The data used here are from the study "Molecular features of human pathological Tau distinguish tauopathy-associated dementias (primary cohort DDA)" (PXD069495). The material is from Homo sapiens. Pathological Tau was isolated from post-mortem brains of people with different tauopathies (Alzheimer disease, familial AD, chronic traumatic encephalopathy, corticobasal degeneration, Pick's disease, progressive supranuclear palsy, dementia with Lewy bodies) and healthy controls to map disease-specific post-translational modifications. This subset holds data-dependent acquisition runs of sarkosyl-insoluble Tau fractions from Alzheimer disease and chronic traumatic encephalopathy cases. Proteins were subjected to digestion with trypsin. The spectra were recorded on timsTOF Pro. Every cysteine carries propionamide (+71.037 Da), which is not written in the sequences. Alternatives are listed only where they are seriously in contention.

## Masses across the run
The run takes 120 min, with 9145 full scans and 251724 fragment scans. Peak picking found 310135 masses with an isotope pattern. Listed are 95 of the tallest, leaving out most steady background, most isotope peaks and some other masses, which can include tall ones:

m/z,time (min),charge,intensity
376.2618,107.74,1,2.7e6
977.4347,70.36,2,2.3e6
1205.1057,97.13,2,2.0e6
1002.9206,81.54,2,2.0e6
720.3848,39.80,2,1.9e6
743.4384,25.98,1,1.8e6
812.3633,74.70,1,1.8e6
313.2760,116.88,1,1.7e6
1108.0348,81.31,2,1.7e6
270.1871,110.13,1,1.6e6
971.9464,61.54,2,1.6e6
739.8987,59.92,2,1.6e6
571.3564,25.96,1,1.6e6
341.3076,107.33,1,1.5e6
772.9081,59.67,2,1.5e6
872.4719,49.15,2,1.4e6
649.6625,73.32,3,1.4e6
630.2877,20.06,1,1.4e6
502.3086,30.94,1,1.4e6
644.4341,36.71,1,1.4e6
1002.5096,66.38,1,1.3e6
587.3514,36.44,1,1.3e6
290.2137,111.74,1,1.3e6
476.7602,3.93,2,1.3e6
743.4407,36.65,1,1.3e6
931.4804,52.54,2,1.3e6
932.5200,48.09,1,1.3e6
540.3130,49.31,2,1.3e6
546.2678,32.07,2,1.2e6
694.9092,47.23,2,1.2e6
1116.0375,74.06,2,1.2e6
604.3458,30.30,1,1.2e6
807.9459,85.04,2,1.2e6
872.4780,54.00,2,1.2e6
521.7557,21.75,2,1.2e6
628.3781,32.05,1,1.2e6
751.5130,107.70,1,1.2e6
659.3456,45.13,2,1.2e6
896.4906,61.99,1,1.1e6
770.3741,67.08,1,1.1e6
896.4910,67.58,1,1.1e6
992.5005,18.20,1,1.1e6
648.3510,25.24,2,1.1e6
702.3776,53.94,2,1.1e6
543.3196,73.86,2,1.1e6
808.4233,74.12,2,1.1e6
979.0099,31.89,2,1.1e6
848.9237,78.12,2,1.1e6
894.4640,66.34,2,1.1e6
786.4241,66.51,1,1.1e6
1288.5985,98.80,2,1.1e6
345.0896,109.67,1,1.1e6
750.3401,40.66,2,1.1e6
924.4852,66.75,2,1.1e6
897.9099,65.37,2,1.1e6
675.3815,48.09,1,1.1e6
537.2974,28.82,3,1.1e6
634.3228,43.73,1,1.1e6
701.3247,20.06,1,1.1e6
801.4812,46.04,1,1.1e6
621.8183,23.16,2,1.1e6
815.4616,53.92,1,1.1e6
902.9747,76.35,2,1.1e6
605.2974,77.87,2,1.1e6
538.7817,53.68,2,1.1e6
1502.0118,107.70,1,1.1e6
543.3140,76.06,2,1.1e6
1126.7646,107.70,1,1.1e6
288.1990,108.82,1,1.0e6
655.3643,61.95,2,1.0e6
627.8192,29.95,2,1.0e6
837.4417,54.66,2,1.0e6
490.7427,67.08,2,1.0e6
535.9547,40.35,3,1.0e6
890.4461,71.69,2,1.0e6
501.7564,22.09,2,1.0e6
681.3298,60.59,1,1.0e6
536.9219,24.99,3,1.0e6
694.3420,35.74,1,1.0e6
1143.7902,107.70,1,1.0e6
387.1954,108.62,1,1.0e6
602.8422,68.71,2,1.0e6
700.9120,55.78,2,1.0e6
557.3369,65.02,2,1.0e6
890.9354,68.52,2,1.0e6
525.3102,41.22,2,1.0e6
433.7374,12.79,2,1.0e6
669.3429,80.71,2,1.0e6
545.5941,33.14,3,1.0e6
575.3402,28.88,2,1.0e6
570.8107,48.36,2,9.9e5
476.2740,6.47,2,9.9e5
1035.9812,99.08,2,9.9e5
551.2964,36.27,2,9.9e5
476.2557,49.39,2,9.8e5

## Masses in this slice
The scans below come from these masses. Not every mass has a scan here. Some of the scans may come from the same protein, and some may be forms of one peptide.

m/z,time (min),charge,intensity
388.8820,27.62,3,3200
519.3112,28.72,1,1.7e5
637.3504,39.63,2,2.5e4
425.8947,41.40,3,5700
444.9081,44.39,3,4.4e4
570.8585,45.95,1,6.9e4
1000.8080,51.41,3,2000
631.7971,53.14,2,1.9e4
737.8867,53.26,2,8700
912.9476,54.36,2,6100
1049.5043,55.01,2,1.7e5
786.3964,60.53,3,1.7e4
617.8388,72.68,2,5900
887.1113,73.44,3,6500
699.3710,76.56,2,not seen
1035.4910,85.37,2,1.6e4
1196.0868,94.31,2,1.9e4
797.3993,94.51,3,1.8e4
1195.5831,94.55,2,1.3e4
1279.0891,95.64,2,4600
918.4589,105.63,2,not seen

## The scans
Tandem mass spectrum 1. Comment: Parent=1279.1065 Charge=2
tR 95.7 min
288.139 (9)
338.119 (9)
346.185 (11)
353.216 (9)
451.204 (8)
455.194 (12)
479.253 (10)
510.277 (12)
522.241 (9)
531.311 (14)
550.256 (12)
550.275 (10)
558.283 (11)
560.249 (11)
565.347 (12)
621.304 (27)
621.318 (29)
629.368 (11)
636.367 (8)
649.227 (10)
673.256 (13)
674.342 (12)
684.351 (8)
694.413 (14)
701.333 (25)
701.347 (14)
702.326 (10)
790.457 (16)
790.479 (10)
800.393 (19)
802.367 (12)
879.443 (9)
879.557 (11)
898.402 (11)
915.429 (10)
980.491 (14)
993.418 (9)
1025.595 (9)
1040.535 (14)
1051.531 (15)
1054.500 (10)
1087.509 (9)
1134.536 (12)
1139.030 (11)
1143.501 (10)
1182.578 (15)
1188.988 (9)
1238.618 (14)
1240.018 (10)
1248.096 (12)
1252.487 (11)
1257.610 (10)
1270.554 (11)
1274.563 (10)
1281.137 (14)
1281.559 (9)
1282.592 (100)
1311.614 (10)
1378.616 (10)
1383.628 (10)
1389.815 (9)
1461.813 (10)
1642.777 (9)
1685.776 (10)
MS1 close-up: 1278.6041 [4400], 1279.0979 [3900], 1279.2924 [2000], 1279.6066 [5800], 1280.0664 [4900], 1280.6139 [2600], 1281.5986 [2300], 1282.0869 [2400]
Match: YQYFVVDPMAEYNM[+15.9949]PQ[+0.9840]YILR - very low / YQYFVVDPMAEYNM[+15.9949]PQYILR[+0.9840] - very low
Source protein: Receptor-type tyrosine-protein phosphatase delta (PTPRD, P23468) (or a close relative), if the peptide is right
Marked peaks, assuming the first: 790.457 = y6, 1051.531 = y8, 1642.777 = y13, 455.194 = b3, 701.333 = b5, 800.393 = b6, 915.429 = b7, 1143.501 = b9, 898.402 = b7-17

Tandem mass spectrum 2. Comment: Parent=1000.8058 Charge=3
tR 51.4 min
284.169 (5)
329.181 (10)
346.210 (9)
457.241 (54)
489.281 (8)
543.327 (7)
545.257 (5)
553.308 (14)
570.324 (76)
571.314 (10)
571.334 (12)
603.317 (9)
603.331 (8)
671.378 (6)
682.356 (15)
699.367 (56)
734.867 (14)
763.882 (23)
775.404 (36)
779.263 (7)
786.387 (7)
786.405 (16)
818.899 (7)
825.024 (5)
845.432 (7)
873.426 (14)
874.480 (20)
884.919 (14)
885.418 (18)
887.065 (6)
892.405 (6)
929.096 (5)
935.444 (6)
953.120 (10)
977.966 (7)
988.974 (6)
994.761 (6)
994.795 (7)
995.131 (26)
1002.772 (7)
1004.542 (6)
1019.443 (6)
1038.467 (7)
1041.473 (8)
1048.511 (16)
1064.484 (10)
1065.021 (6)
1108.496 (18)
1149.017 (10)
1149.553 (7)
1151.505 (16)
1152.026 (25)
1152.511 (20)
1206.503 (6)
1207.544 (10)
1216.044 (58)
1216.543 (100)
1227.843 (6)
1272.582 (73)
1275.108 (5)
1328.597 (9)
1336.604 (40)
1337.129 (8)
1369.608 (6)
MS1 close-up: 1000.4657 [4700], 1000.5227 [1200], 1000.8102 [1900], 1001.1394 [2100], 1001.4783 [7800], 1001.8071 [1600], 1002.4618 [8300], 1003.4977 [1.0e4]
Match: SGALQIESSEETDQGKYECVATNSAGVR - very high
Source protein: a variant or close relative of Receptor-type tyrosine-protein phosphatase delta (PTPRD, P23468)
Marked peaks: 489.281 = y5, 603.317 = y6, 775.404 = y8, 874.480 = y9, 1048.511 = y10, 734.867 = y13^2, 884.919 = y16^2, 935.444 = y17^2, 1064.484 = y19^2, 1151.505 = y21^2, 1216.044 = y22^2, 1272.582 = y23^2, 1336.604 = y24^2, 329.181 = b4, 457.241 = b5, 570.324 = b6, 699.367 = b7, 786.405 = b8, 873.426 = b9, 1149.017 = b21^2, 818.899 = y15-17^2, 1207.544 = y22-17^2, 553.308 = b6-17, 671.378 = a7, 845.432 = a9, 994.795 = precursor-18^3, 995.131 = precursor-17^3, 885.418 = y16^2 isotope, 1216.543 = y22^2 isotope

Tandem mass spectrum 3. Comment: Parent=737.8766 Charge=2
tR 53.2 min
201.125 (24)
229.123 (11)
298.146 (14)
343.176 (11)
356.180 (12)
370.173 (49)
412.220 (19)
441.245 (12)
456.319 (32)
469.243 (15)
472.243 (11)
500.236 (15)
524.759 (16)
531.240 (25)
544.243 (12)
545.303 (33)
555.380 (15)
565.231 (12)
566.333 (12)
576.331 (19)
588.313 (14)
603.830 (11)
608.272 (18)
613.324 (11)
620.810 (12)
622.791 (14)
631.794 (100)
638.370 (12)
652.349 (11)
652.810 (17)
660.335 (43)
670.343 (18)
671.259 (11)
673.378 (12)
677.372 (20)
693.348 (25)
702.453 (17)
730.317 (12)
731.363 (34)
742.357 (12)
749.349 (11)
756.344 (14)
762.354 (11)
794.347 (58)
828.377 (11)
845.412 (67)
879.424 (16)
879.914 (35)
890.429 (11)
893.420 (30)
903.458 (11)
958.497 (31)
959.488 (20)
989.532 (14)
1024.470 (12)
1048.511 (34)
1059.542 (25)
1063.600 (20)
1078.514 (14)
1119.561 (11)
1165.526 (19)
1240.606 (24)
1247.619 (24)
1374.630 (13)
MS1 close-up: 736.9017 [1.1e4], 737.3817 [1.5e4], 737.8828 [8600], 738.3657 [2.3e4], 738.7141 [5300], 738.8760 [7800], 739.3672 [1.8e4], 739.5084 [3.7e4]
Match: VLPSNAVWMENSK - very high
Source protein: Acyl-coenzyme A thioesterase 9, mitochondrial (ACOT9, Q9Y305)
Marked peaks: 608.272 = y5, 794.347 = y6, 893.420 = y7, 1078.514 = y9, 1165.526 = y10, 631.794 = y11^2, 531.240 = y9-17^2, 622.791 = y11-18^2, 370.173 = internal PSNA, 412.220 = internal LPSN, 469.243 = internal PSNAV
Probable second peptide in the scan: AISHEHSPSDLEAHFVPLVK (3+), giving 456.319 = y4, 702.453 = y6, 762.354 = b7, 1374.630 = b13

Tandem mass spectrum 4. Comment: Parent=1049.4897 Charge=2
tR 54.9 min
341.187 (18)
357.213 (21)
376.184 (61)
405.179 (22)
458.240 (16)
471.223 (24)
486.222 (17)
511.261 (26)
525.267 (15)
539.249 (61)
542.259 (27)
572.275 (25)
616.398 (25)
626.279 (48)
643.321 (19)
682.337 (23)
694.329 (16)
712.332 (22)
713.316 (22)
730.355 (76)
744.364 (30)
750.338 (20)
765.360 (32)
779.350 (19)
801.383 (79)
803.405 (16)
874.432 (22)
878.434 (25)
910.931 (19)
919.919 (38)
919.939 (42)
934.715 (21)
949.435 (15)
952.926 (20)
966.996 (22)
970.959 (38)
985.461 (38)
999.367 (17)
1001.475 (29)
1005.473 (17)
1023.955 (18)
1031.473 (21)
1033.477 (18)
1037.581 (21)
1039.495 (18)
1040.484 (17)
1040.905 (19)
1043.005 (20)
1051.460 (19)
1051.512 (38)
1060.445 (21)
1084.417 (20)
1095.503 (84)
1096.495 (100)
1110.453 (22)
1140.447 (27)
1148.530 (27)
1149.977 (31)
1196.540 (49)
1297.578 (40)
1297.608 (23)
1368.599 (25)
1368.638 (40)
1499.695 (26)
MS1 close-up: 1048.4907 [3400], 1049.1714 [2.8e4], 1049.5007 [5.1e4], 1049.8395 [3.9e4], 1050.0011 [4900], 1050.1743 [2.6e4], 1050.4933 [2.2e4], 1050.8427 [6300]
Match: ASTPEIMATTPDGTVSYDNK - very high
Source protein: Protein furry homolog (FRY, Q5TBA9)
Marked peaks: 376.184 = y3, 539.249 = y4, 626.279 = y5, 1095.503 = y10, 1196.540 = y11, 1297.578 = y12, 1368.638 = y13, 1499.695 = y14, 750.338 = y14^2, 919.919 = y17^2, 486.222 = b5, 730.355 = b7, 801.383 = b8, 910.931 = y17-18^2, 1005.473 = y19-17^2, 712.332 = b7-18, 985.461 = b10-18, 1040.484 = precursor-18^2, 405.179 = internal MATT

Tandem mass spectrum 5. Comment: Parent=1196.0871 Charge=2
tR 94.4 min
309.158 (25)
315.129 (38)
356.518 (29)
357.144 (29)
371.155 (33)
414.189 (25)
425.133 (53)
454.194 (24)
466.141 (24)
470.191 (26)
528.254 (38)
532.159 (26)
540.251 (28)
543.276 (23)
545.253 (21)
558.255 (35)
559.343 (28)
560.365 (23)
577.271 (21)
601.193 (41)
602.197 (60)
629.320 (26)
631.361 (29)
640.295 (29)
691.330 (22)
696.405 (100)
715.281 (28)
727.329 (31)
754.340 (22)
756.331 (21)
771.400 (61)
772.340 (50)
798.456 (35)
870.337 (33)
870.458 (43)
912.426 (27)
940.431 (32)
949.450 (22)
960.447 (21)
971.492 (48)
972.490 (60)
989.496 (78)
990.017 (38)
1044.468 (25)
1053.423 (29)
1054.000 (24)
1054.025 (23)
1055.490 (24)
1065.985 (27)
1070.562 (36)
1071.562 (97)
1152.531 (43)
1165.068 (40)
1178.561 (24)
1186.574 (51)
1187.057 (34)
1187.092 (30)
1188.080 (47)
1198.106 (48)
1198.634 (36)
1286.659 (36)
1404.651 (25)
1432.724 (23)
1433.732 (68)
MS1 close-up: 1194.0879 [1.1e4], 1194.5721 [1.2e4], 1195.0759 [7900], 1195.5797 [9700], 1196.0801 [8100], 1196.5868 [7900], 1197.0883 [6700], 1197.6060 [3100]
Match: VNAEGSVDSVFSQVCTHLDALK with an M+1 precursor - low / VNAEGSVDSVFSQ[+0.9840]VCTHLDALK - very low
Source protein: Adenylate kinase isoenzyme 1 (AK1, P00568)
Marked peaks, assuming the first: 559.343 = y5, 696.405 = y6, 971.492 = y8, 1070.562 = y9, 1198.634 = y10, 1432.724 = y12, 558.255 = b6, 772.340 = b8, 1065.985 = b20^2, 454.194 = b5-17, 540.251 = b6-18, 640.295 = b7-17, 754.340 = b8-18, 940.431 = b10-18, 1186.574 = precursor-18^2, 1187.057 = precursor-17^2, 315.129 = internal NAE, 972.490 = y8 isotope, 1071.562 = y9 isotope, 1433.732 = y12 isotope

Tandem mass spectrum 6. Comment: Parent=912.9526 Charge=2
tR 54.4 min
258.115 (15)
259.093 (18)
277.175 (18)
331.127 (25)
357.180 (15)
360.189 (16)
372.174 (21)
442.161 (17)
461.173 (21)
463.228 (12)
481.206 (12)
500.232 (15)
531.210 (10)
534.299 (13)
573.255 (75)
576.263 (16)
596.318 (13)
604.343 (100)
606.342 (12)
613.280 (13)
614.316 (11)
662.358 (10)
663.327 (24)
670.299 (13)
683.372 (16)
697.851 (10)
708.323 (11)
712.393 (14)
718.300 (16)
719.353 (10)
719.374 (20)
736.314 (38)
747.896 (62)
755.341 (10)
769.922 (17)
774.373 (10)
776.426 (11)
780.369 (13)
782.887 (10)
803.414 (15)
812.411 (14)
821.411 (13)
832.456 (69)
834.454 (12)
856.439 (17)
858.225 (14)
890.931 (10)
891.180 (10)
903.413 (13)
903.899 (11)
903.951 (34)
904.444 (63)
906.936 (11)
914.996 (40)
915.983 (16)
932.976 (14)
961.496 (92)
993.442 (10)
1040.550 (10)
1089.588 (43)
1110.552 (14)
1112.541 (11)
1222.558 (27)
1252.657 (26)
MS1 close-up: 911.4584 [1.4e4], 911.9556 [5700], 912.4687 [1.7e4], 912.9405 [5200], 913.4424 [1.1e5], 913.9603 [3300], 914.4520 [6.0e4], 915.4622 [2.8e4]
Match: NSEELYKEIDGVATTR - very high
Source protein: Receptor-type tyrosine-protein phosphatase delta (PTPRD, P23468)
Marked peaks: 604.343 = y6, 719.374 = y7, 832.456 = y8, 961.496 = y9, 1089.588 = y10, 1252.657 = y11, 683.372 = y12^2, 747.896 = y13^2, 812.411 = y14^2, 331.127 = b3, 573.255 = b5, 736.314 = b6, 993.442 = b8, 360.189 = y3-17, 803.414 = y14-18^2, 442.161 = b4-18, 718.300 = b6-18, 708.323 = a6, 903.951 = precursor-18^2, 904.444 = precursor-17^2, 259.093 = internal EE, 372.174 = internal EEL

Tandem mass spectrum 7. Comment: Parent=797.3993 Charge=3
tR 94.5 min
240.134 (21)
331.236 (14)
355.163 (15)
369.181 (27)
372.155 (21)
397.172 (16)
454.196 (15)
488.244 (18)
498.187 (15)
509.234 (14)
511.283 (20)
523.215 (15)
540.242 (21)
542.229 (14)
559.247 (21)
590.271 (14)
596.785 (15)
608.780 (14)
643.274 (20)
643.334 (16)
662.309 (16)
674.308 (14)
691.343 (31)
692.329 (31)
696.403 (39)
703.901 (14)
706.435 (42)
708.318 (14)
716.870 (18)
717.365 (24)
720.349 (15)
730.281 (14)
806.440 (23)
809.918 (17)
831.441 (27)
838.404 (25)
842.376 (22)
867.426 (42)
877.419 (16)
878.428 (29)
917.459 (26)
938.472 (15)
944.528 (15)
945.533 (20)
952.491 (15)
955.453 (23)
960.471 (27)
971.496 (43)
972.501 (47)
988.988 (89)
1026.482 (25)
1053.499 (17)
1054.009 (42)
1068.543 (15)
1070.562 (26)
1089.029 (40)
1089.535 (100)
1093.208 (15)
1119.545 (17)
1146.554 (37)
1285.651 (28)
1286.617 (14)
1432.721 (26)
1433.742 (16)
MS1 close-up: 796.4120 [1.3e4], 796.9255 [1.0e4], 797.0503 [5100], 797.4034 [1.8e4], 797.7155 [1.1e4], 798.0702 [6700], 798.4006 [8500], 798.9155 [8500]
Match: VNAEGSVDSVFSQVCTHLDALK - very high
Source protein: Adenylate kinase isoenzyme 1 (AK1, P00568)
Marked peaks: 331.236 = y3, 696.403 = y6, 971.496 = y8, 1070.562 = y9, 1285.651 = y11, 643.334 = y11^2, 1432.721 = y12, 716.870 = y12^2, 809.918 = y14^2, 867.426 = y15^2, 960.471 = y17^2, 988.988 = y18^2, 1053.499 = y19^2, 1089.029 = y20^2, 397.172 = b4-17, 454.196 = b5-17, 540.242 = b6-18, 717.365 = y12^2 isotope, 972.501 = y8 isotope, 1054.009 = y19^2 isotope, 1089.535 = y20^2 isotope

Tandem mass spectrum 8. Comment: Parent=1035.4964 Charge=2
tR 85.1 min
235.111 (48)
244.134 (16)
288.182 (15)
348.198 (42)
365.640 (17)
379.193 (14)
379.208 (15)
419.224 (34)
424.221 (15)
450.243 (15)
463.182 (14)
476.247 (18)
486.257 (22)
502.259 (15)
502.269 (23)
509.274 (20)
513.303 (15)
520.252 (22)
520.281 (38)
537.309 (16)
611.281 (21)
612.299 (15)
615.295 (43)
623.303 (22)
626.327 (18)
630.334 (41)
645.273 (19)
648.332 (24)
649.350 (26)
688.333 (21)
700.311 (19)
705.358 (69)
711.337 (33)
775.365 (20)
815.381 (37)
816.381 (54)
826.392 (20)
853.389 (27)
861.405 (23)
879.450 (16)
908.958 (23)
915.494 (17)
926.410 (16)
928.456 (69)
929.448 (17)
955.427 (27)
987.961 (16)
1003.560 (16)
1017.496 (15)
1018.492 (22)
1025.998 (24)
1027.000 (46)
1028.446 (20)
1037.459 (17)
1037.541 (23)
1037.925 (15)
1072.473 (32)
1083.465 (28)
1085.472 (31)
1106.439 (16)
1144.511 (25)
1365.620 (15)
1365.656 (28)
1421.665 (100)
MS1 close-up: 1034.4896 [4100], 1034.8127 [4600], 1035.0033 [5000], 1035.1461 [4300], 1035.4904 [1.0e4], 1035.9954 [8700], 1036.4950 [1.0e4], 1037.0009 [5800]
Match: AYIATQGPLAETTEDFWR with an M+1 precursor - low
Source protein: Receptor-type tyrosine-protein phosphatase delta (PTPRD, P23468) (or a close relative), if the peptide is right
Marked peaks: 623.303 = y4, 853.389 = y6, 1083.465 = y8, 1421.665 = y12, 711.337 = y12^2, 775.365 = y13^2, 861.405 = y15^2, 235.111 = b2, 348.198 = b3, 419.224 = b4, 520.281 = b5, 648.332 = b6, 705.358 = b7, 915.494 = b9, 908.958 = y16-18^2, 502.269 = b5-18, 630.334 = b6-18, 688.333 = b7-17, 1025.998 = precursor-18^2

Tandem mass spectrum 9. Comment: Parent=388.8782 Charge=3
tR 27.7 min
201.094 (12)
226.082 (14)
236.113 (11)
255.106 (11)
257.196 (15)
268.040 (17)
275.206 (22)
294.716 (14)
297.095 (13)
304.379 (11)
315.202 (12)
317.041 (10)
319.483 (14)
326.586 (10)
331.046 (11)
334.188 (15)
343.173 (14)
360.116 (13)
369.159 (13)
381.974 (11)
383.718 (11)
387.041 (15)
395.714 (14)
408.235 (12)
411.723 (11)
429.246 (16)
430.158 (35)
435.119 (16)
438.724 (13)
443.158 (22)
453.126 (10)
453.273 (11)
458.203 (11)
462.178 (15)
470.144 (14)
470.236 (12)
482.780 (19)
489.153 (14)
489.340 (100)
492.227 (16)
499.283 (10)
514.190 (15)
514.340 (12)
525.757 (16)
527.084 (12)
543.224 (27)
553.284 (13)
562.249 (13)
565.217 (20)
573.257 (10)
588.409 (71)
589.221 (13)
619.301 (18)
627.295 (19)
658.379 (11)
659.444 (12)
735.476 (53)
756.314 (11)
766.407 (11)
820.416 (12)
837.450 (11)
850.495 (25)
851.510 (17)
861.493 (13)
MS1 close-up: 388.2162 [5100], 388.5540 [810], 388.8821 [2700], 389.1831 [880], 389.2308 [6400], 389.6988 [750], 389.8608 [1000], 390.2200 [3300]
Match: AENDFVTLKK - very high
Source protein: Keratin, type II cytoskeletal 2 epidermal (KRT2, P35908) (or a close relative), a common contaminant
Marked peaks: 275.206 = y2, 489.340 = y4, 588.409 = y5, 735.476 = y6, 850.495 = y7, 482.780 = y8^2, 430.158 = b4, 257.196 = y2-18

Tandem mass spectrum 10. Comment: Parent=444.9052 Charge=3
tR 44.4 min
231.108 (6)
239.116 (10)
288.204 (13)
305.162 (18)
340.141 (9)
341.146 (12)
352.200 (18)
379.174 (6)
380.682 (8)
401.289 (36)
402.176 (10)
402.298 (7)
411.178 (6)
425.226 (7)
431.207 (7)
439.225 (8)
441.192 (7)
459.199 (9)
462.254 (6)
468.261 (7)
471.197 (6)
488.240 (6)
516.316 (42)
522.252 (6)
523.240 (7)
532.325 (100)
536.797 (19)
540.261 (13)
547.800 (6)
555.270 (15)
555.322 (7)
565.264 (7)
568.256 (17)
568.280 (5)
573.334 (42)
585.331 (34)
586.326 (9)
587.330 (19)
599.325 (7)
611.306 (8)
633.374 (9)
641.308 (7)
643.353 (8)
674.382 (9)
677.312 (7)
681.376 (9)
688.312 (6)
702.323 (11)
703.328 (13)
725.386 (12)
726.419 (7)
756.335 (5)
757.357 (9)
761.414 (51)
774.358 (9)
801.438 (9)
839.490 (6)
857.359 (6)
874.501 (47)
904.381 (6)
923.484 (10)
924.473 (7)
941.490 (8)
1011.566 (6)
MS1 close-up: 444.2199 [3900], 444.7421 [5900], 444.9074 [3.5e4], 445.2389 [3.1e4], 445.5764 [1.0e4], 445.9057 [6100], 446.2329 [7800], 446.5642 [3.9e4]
Match: GYTHLSTGDLLR - very high
Source protein: Adenylate kinase isoenzyme 1 (AK1, P00568)
Marked peaks: 288.204 = y2, 401.289 = y3, 516.316 = y4, 573.334 = y5, 674.382 = y6, 761.414 = y7, 874.501 = y8, 1011.566 = y9, 459.199 = b4, 380.682 = b7^2, 555.322 = y5-18, 547.800 = y10-18^2, 441.192 = b4-18, 641.308 = b6-18, 431.207 = a4, 439.225 = precursor-17^3, 352.200 = internal THL, 402.176 = internal YTH

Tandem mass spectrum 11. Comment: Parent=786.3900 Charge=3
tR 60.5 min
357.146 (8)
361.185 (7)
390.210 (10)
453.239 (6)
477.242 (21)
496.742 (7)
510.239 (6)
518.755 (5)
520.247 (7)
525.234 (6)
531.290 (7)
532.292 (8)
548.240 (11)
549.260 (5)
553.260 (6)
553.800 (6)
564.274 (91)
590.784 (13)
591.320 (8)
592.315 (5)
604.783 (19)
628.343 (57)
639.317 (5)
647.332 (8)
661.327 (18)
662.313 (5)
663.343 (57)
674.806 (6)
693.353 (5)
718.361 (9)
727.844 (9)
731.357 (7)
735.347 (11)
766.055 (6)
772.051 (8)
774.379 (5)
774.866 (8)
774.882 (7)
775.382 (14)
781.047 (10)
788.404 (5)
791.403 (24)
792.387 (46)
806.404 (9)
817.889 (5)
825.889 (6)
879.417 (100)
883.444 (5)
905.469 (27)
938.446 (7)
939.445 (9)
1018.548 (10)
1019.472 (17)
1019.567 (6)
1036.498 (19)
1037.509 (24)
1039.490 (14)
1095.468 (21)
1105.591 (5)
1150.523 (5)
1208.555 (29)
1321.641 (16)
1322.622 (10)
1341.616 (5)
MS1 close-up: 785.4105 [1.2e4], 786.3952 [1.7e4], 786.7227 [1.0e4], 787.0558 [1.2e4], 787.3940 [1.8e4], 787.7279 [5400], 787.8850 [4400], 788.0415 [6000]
Match: YGYTHLSTGDLLR[+0.9840]SEVSSGSAR - low
Source protein: Adenylate kinase isoenzyme 1 (AK1, P00568), if the peptide is right
Marked peaks: 390.210 = y4, 477.242 = y5, 564.274 = y6, 663.343 = y7, 792.387 = y8, 879.417 = y9, 1036.498 = y10, 518.755 = y10^2, 735.347 = b6, 1095.468 = b10, 548.240 = b10^2, 1208.555 = b11, 604.783 = b11^2, 1321.641 = b12, 661.327 = b12^2, 774.379 = y8-18, 1019.472 = y10-17, 510.239 = y10-17^2, 731.357 = b13-17^2, 774.866 = b14-17^2, 1037.509 = y10 isotope

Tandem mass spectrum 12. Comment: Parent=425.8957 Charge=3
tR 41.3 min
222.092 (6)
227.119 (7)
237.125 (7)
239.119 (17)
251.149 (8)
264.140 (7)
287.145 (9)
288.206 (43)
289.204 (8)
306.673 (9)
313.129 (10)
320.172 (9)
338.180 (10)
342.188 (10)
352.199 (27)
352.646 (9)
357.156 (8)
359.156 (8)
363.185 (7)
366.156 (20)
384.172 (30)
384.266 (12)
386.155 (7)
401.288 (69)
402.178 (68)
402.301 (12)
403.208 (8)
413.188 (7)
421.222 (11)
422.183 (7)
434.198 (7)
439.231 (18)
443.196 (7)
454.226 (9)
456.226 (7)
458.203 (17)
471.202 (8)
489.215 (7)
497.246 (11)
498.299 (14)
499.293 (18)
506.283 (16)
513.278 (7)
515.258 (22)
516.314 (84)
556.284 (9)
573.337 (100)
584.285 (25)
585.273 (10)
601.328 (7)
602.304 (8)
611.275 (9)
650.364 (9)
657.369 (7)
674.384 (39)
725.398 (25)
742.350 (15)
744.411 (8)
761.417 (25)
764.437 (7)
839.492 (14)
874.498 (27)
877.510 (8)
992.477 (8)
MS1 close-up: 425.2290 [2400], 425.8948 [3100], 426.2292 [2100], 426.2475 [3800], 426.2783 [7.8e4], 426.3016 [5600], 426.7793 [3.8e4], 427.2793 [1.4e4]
Compared with scan 10, this peptide measures about 57.03 Da lighter. The peaks in common include that scan's y2, y3, y4, y5, y6, y7 and y8. Moved by the same mass: scan 10's b4 to 402.178 (b3 here).
Match: YTHLSTGDLLR - very high
Source protein: Adenylate kinase isoenzyme 1 (AK1, P00568)
Marked peaks: 288.206 = y2, 401.288 = y3, 516.314 = y4, 573.337 = y5, 674.384 = y6, 761.417 = y7, 874.498 = y8, 506.283 = y9^2, 402.178 = b3, 515.258 = b4, 498.299 = y4-18, 499.293 = y4-17, 384.172 = b3-18, 497.246 = b4-18, 584.285 = b5-18, 742.350 = b7-18, 237.125 = a2, 251.149 = internal HL, 320.172 = internal HLS-18, 338.180 = internal HLS, 352.199 = internal THL, 439.231 = internal THLS

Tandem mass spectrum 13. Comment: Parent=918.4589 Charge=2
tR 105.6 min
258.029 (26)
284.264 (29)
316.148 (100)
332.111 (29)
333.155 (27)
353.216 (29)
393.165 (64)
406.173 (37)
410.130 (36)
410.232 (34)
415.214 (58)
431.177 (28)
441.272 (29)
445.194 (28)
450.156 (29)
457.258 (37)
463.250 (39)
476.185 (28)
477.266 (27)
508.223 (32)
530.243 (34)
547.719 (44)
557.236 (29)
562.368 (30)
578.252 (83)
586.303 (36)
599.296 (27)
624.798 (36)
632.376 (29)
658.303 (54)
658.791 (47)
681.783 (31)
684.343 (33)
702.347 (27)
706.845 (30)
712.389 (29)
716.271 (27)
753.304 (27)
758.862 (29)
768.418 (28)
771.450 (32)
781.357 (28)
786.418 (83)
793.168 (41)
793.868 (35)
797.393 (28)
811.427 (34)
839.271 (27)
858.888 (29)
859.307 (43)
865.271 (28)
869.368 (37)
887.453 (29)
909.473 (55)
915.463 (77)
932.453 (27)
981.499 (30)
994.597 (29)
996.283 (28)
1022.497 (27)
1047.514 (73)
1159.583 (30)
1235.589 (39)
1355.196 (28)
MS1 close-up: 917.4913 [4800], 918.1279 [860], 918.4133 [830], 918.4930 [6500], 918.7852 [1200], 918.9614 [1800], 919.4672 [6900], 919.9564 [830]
Match: TDVVDFLMETFIMFK - high
Source protein: Dedicator of cytokinesis protein 1 (DOCK1, Q14185)
Marked peaks: 786.418 = y6, 915.463 = y7, 1159.583 = y9, 316.148 = b3, 415.214 = b4, 530.243 = b5

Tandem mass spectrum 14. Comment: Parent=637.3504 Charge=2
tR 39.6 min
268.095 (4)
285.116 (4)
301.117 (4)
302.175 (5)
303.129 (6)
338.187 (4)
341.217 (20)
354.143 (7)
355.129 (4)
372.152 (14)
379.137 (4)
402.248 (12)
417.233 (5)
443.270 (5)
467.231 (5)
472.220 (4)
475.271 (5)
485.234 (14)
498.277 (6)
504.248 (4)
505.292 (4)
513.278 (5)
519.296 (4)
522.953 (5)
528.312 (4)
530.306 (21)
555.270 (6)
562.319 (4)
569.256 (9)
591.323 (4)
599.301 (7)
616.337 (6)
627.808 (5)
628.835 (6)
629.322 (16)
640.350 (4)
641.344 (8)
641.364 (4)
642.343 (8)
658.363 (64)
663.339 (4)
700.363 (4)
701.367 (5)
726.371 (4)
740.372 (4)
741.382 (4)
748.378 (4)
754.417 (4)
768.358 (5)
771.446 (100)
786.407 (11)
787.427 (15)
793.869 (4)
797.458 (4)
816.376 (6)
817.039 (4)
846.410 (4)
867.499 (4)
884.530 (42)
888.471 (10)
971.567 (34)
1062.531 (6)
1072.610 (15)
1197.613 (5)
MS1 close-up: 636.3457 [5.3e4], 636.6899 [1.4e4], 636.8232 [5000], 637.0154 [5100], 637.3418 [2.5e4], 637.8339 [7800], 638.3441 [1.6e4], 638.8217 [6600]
Match: SNTSLLQQNLR - very high
Source protein: Dedicator of cytokinesis protein 1 (DOCK1, Q14185)
Marked peaks: 402.248 = y3, 530.306 = y4, 658.363 = y5, 771.446 = y6, 884.530 = y7, 971.567 = y8, 1072.610 = y9, 303.129 = b3, 513.278 = y4-17, 754.417 = y6-17, 867.499 = y7-17, 285.116 = b3-18, 372.152 = b4-18, 485.234 = b5-18, 599.301 = b6-17, 726.371 = b7-18, 628.835 = precursor-17^2

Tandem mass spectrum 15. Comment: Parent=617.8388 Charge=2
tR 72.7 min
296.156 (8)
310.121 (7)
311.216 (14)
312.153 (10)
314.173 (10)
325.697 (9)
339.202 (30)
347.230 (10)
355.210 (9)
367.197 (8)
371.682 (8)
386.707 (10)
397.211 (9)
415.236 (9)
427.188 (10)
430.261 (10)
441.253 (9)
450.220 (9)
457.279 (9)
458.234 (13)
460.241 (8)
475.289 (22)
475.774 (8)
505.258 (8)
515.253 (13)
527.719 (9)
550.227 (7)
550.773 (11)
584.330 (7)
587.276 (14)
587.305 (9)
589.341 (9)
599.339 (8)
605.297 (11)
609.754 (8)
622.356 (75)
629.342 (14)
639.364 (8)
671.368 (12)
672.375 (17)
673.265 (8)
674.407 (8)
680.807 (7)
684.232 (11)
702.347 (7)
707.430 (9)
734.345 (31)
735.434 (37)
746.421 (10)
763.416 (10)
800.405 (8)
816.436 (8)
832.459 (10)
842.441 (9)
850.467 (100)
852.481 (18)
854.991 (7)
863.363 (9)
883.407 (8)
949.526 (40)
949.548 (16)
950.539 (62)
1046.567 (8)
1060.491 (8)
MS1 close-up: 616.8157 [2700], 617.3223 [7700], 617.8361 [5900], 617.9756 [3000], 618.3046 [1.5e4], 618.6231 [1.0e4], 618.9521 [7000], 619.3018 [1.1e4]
Match: EGVVDIFQTVK - very high
Source protein: Receptor-type tyrosine-protein phosphatase delta (PTPRD, P23468) (or a close relative)
Marked peaks: 347.230 = y3, 475.289 = y4, 622.356 = y5, 735.434 = y6, 850.467 = y7, 949.526 = y8, 457.279 = y4-18, 832.459 = y7-18, 367.197 = b4-18, 314.173 = internal VVD

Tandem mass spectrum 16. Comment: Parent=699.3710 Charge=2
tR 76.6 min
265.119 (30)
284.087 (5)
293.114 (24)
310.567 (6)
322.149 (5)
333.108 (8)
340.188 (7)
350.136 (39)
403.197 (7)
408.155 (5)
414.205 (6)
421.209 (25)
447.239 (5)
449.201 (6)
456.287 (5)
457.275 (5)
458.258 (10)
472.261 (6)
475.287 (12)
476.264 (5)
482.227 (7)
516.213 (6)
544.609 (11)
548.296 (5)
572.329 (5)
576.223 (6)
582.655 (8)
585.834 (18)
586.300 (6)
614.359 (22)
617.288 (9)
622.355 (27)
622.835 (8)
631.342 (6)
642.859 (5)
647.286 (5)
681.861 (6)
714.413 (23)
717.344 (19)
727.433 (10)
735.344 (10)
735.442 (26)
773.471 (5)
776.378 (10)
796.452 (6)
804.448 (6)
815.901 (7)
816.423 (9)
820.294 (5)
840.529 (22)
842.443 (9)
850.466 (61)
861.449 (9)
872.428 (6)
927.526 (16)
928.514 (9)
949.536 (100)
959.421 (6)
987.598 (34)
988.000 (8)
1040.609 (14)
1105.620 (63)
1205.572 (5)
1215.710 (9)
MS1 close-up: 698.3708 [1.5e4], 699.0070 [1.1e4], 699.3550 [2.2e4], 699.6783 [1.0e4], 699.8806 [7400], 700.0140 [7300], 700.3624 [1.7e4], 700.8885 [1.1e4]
Compared with scan 15, the neutral mass is about 163.06 Da heavier. Shared peaks include scan 15's y4, y5, y6, y7 and y8.
Match: YEGVVDIFQTVK - very high
Source protein: Receptor-type tyrosine-protein phosphatase delta (PTPRD, P23468) (or a close relative)
Marked peaks: 475.287 = y4, 622.355 = y5, 735.442 = y6, 850.466 = y7, 949.536 = y8, 1105.620 = y10, 293.114 = b2, 350.136 = b3, 449.201 = b4, 776.378 = b7, 457.275 = y4-18, 458.258 = y4-17, 265.119 = a2, 421.209 = a4

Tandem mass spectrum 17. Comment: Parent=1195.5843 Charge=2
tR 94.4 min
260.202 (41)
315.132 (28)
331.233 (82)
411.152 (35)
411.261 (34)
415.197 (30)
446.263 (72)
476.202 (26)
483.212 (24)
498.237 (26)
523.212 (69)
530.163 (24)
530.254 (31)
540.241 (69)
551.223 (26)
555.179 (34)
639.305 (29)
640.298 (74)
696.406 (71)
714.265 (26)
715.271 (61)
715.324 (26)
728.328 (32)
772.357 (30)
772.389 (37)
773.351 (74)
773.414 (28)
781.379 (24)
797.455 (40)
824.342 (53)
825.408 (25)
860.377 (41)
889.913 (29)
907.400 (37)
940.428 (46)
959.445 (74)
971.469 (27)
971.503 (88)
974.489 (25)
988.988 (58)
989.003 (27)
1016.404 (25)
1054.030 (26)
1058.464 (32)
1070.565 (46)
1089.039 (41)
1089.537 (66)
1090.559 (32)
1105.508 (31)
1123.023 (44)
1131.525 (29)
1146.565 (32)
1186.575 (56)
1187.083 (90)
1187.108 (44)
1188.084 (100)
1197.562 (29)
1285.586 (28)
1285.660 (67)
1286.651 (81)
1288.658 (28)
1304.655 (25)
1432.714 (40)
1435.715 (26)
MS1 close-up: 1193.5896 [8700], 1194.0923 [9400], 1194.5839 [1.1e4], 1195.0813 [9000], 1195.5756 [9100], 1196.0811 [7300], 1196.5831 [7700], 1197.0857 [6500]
Same neutral mass as scan 7, at another charge and at about the same time. The peaks in common include that scan's y3, y6, y8, y9, y11, y12, y18^2 and y20^2.
Match: VNAEGSVDSVFSQVCTHLDALK - very high
Source protein: Adenylate kinase isoenzyme 1 (AK1, P00568)
Marked peaks: 331.233 = y3, 446.263 = y4, 696.406 = y6, 797.455 = y7, 971.503 = y8, 1070.565 = y9, 1285.660 = y11, 1432.714 = y12, 988.988 = y18^2, 1089.039 = y20^2, 772.357 = b8, 1105.508 = b11, 540.241 = b6-18, 639.305 = b7-18, 640.298 = b7-17, 940.428 = b10-18, 907.400 = b17-18^2, 1186.575 = precursor-18^2, 1187.083 = precursor-17^2, 315.132 = internal NAE, 1089.537 = y20^2 isotope

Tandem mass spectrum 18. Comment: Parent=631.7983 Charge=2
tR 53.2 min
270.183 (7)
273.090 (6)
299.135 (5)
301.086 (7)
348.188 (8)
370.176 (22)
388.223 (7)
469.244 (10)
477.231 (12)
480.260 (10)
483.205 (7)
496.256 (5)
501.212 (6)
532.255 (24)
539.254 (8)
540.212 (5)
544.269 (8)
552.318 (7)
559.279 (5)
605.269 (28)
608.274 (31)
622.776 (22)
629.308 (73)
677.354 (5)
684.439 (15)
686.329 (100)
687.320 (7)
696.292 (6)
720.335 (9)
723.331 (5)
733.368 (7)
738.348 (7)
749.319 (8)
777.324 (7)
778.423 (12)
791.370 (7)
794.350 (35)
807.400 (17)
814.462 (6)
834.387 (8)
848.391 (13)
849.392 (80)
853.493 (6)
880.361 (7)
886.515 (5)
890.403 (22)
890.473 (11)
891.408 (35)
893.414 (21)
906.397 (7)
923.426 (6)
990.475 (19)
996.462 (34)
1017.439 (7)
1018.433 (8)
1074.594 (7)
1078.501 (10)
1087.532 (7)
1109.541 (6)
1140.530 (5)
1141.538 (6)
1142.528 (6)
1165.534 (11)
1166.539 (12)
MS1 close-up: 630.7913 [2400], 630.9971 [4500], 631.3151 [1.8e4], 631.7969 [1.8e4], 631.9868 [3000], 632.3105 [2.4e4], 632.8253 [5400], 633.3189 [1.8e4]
Relative to scan 3, the neutral mass is about 212.16 Da lighter. The peaks in common include that scan's y5, y6, y7, y9 and y10.
Match: PSNAVWMENSK - very high
Source protein: Acyl-coenzyme A thioesterase 9, mitochondrial (ACOT9, Q9Y305)
Marked peaks: 348.188 = y3, 477.231 = y4, 608.274 = y5, 794.350 = y6, 893.414 = y7, 1078.501 = y9, 1165.534 = y10, 299.135 = b3, 370.176 = b4, 469.244 = b5, 777.324 = y6-17, 1166.539 = y10 isotope

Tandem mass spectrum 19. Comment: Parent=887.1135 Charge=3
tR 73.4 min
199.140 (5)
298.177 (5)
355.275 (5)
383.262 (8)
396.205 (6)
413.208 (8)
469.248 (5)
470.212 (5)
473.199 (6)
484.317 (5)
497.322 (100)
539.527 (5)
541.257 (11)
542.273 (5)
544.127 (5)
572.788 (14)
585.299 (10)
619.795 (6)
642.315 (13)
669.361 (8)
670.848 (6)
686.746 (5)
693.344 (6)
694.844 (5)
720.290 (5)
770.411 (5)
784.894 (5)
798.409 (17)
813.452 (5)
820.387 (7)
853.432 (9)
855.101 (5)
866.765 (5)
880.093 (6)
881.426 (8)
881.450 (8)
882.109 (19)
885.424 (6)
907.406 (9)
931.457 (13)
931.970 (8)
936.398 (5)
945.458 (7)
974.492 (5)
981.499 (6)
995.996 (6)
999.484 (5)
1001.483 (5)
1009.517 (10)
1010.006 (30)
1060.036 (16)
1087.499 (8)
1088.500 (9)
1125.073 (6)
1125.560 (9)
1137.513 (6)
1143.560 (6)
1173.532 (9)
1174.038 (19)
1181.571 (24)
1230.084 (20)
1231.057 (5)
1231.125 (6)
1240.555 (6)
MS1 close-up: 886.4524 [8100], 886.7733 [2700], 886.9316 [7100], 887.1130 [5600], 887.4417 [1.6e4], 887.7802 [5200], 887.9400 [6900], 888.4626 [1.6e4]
Match: TPVDQTGVSGGVASFICQATGDPRPK - high
Source protein: Receptor-type tyrosine-protein phosphatase delta (PTPRD, P23468)
Marked peaks: 497.322 = y4, 669.361 = y6, 770.411 = y7, 1143.560 = y10, 931.457 = y18^2, 1009.517 = y20^2, 1060.036 = y21^2, 1181.571 = y23^2, 1231.125 = y24^2, 853.432 = y25^3, 298.177 = b3, 413.208 = b4, 541.257 = b5, 642.315 = b6, 798.409 = b8, 885.424 = b9, 999.484 = b11, 1125.560 = y10-18, 693.344 = y12-18^2, 881.426 = precursor-17^3

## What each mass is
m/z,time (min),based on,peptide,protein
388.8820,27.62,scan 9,AENDFVTLKK,"KRT2 (or a close relative), a contaminant"
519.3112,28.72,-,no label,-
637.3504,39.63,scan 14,SNTSLLQQNLR,DOCK1
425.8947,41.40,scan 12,YTHLSTGDLLR,AK1
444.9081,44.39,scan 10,GYTHLSTGDLLR,AK1
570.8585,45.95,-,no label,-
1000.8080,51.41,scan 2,SGALQIESSEETDQGKYECVATNSAGVR,a variant or close relative of PTPRD
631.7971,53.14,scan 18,PSNAVWMENSK,ACOT9
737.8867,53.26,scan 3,VLPSNAVWMENSK,ACOT9
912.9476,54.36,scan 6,NSEELYKEIDGVATTR,PTPRD
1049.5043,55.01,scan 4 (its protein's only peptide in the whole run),ASTPEIMATTPDGTVSYDNK,FRY (rests on one peptide)
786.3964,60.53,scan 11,YGYTHLSTGDLLR[+0.9840]SEVSSGSAR (only a guess),"AK1, if the peptide is right"
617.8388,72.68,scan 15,EGVVDIFQTVK,PTPRD (or a close relative)
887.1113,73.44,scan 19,TPVDQTGVSGGVASFICQATGDPRPK,PTPRD
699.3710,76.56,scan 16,YEGVVDIFQTVK,PTPRD (or a close relative)
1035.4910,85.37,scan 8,AYIATQGPLAETTEDFWR with an M+1 precursor (uncertain),"PTPRD (or a close relative), if the peptide is right"
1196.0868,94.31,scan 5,VNAEGSVDSVFSQVCTHLDALK with an M+1 precursor (uncertain),AK1
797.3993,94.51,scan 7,VNAEGSVDSVFSQVCTHLDALK,AK1
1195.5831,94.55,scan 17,VNAEGSVDSVFSQVCTHLDALK,AK1
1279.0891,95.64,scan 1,YQYFVVDPMAEYNM[+15.9949]PQ[+0.9840]YILR (only a guess),"PTPRD (or a close relative), if the peptide is right"
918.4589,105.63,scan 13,TDVVDFLMETFIMFK,DOCK1

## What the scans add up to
- Scans 2, 6, 15, 16 and 19: 5 peptides of Receptor-type tyrosine-protein phosphatase delta (PTPRD, P23468) or of its close relatives. Scans 1 and 8 may belong here too.
- Scans 3 and 18: 2 peptides of Acyl-coenzyme A thioesterase 9, mitochondrial (ACOT9, Q9Y305). These scans cover residues 280-292 of its 439 residues.
- Scans 5, 7, 10, 12 and 17: 3 peptides of Adenylate kinase isoenzyme 1 (AK1, P00568). These scans cover residues 33-44 and 173-194 of its 194 residues. Scan 11 may belong here too.
- Scans 13 and 14: 2 peptides of Dedicator of cytokinesis protein 1 (DOCK1, Q14185). These scans cover residues 627-637 and 959-973 of its 1865 residues.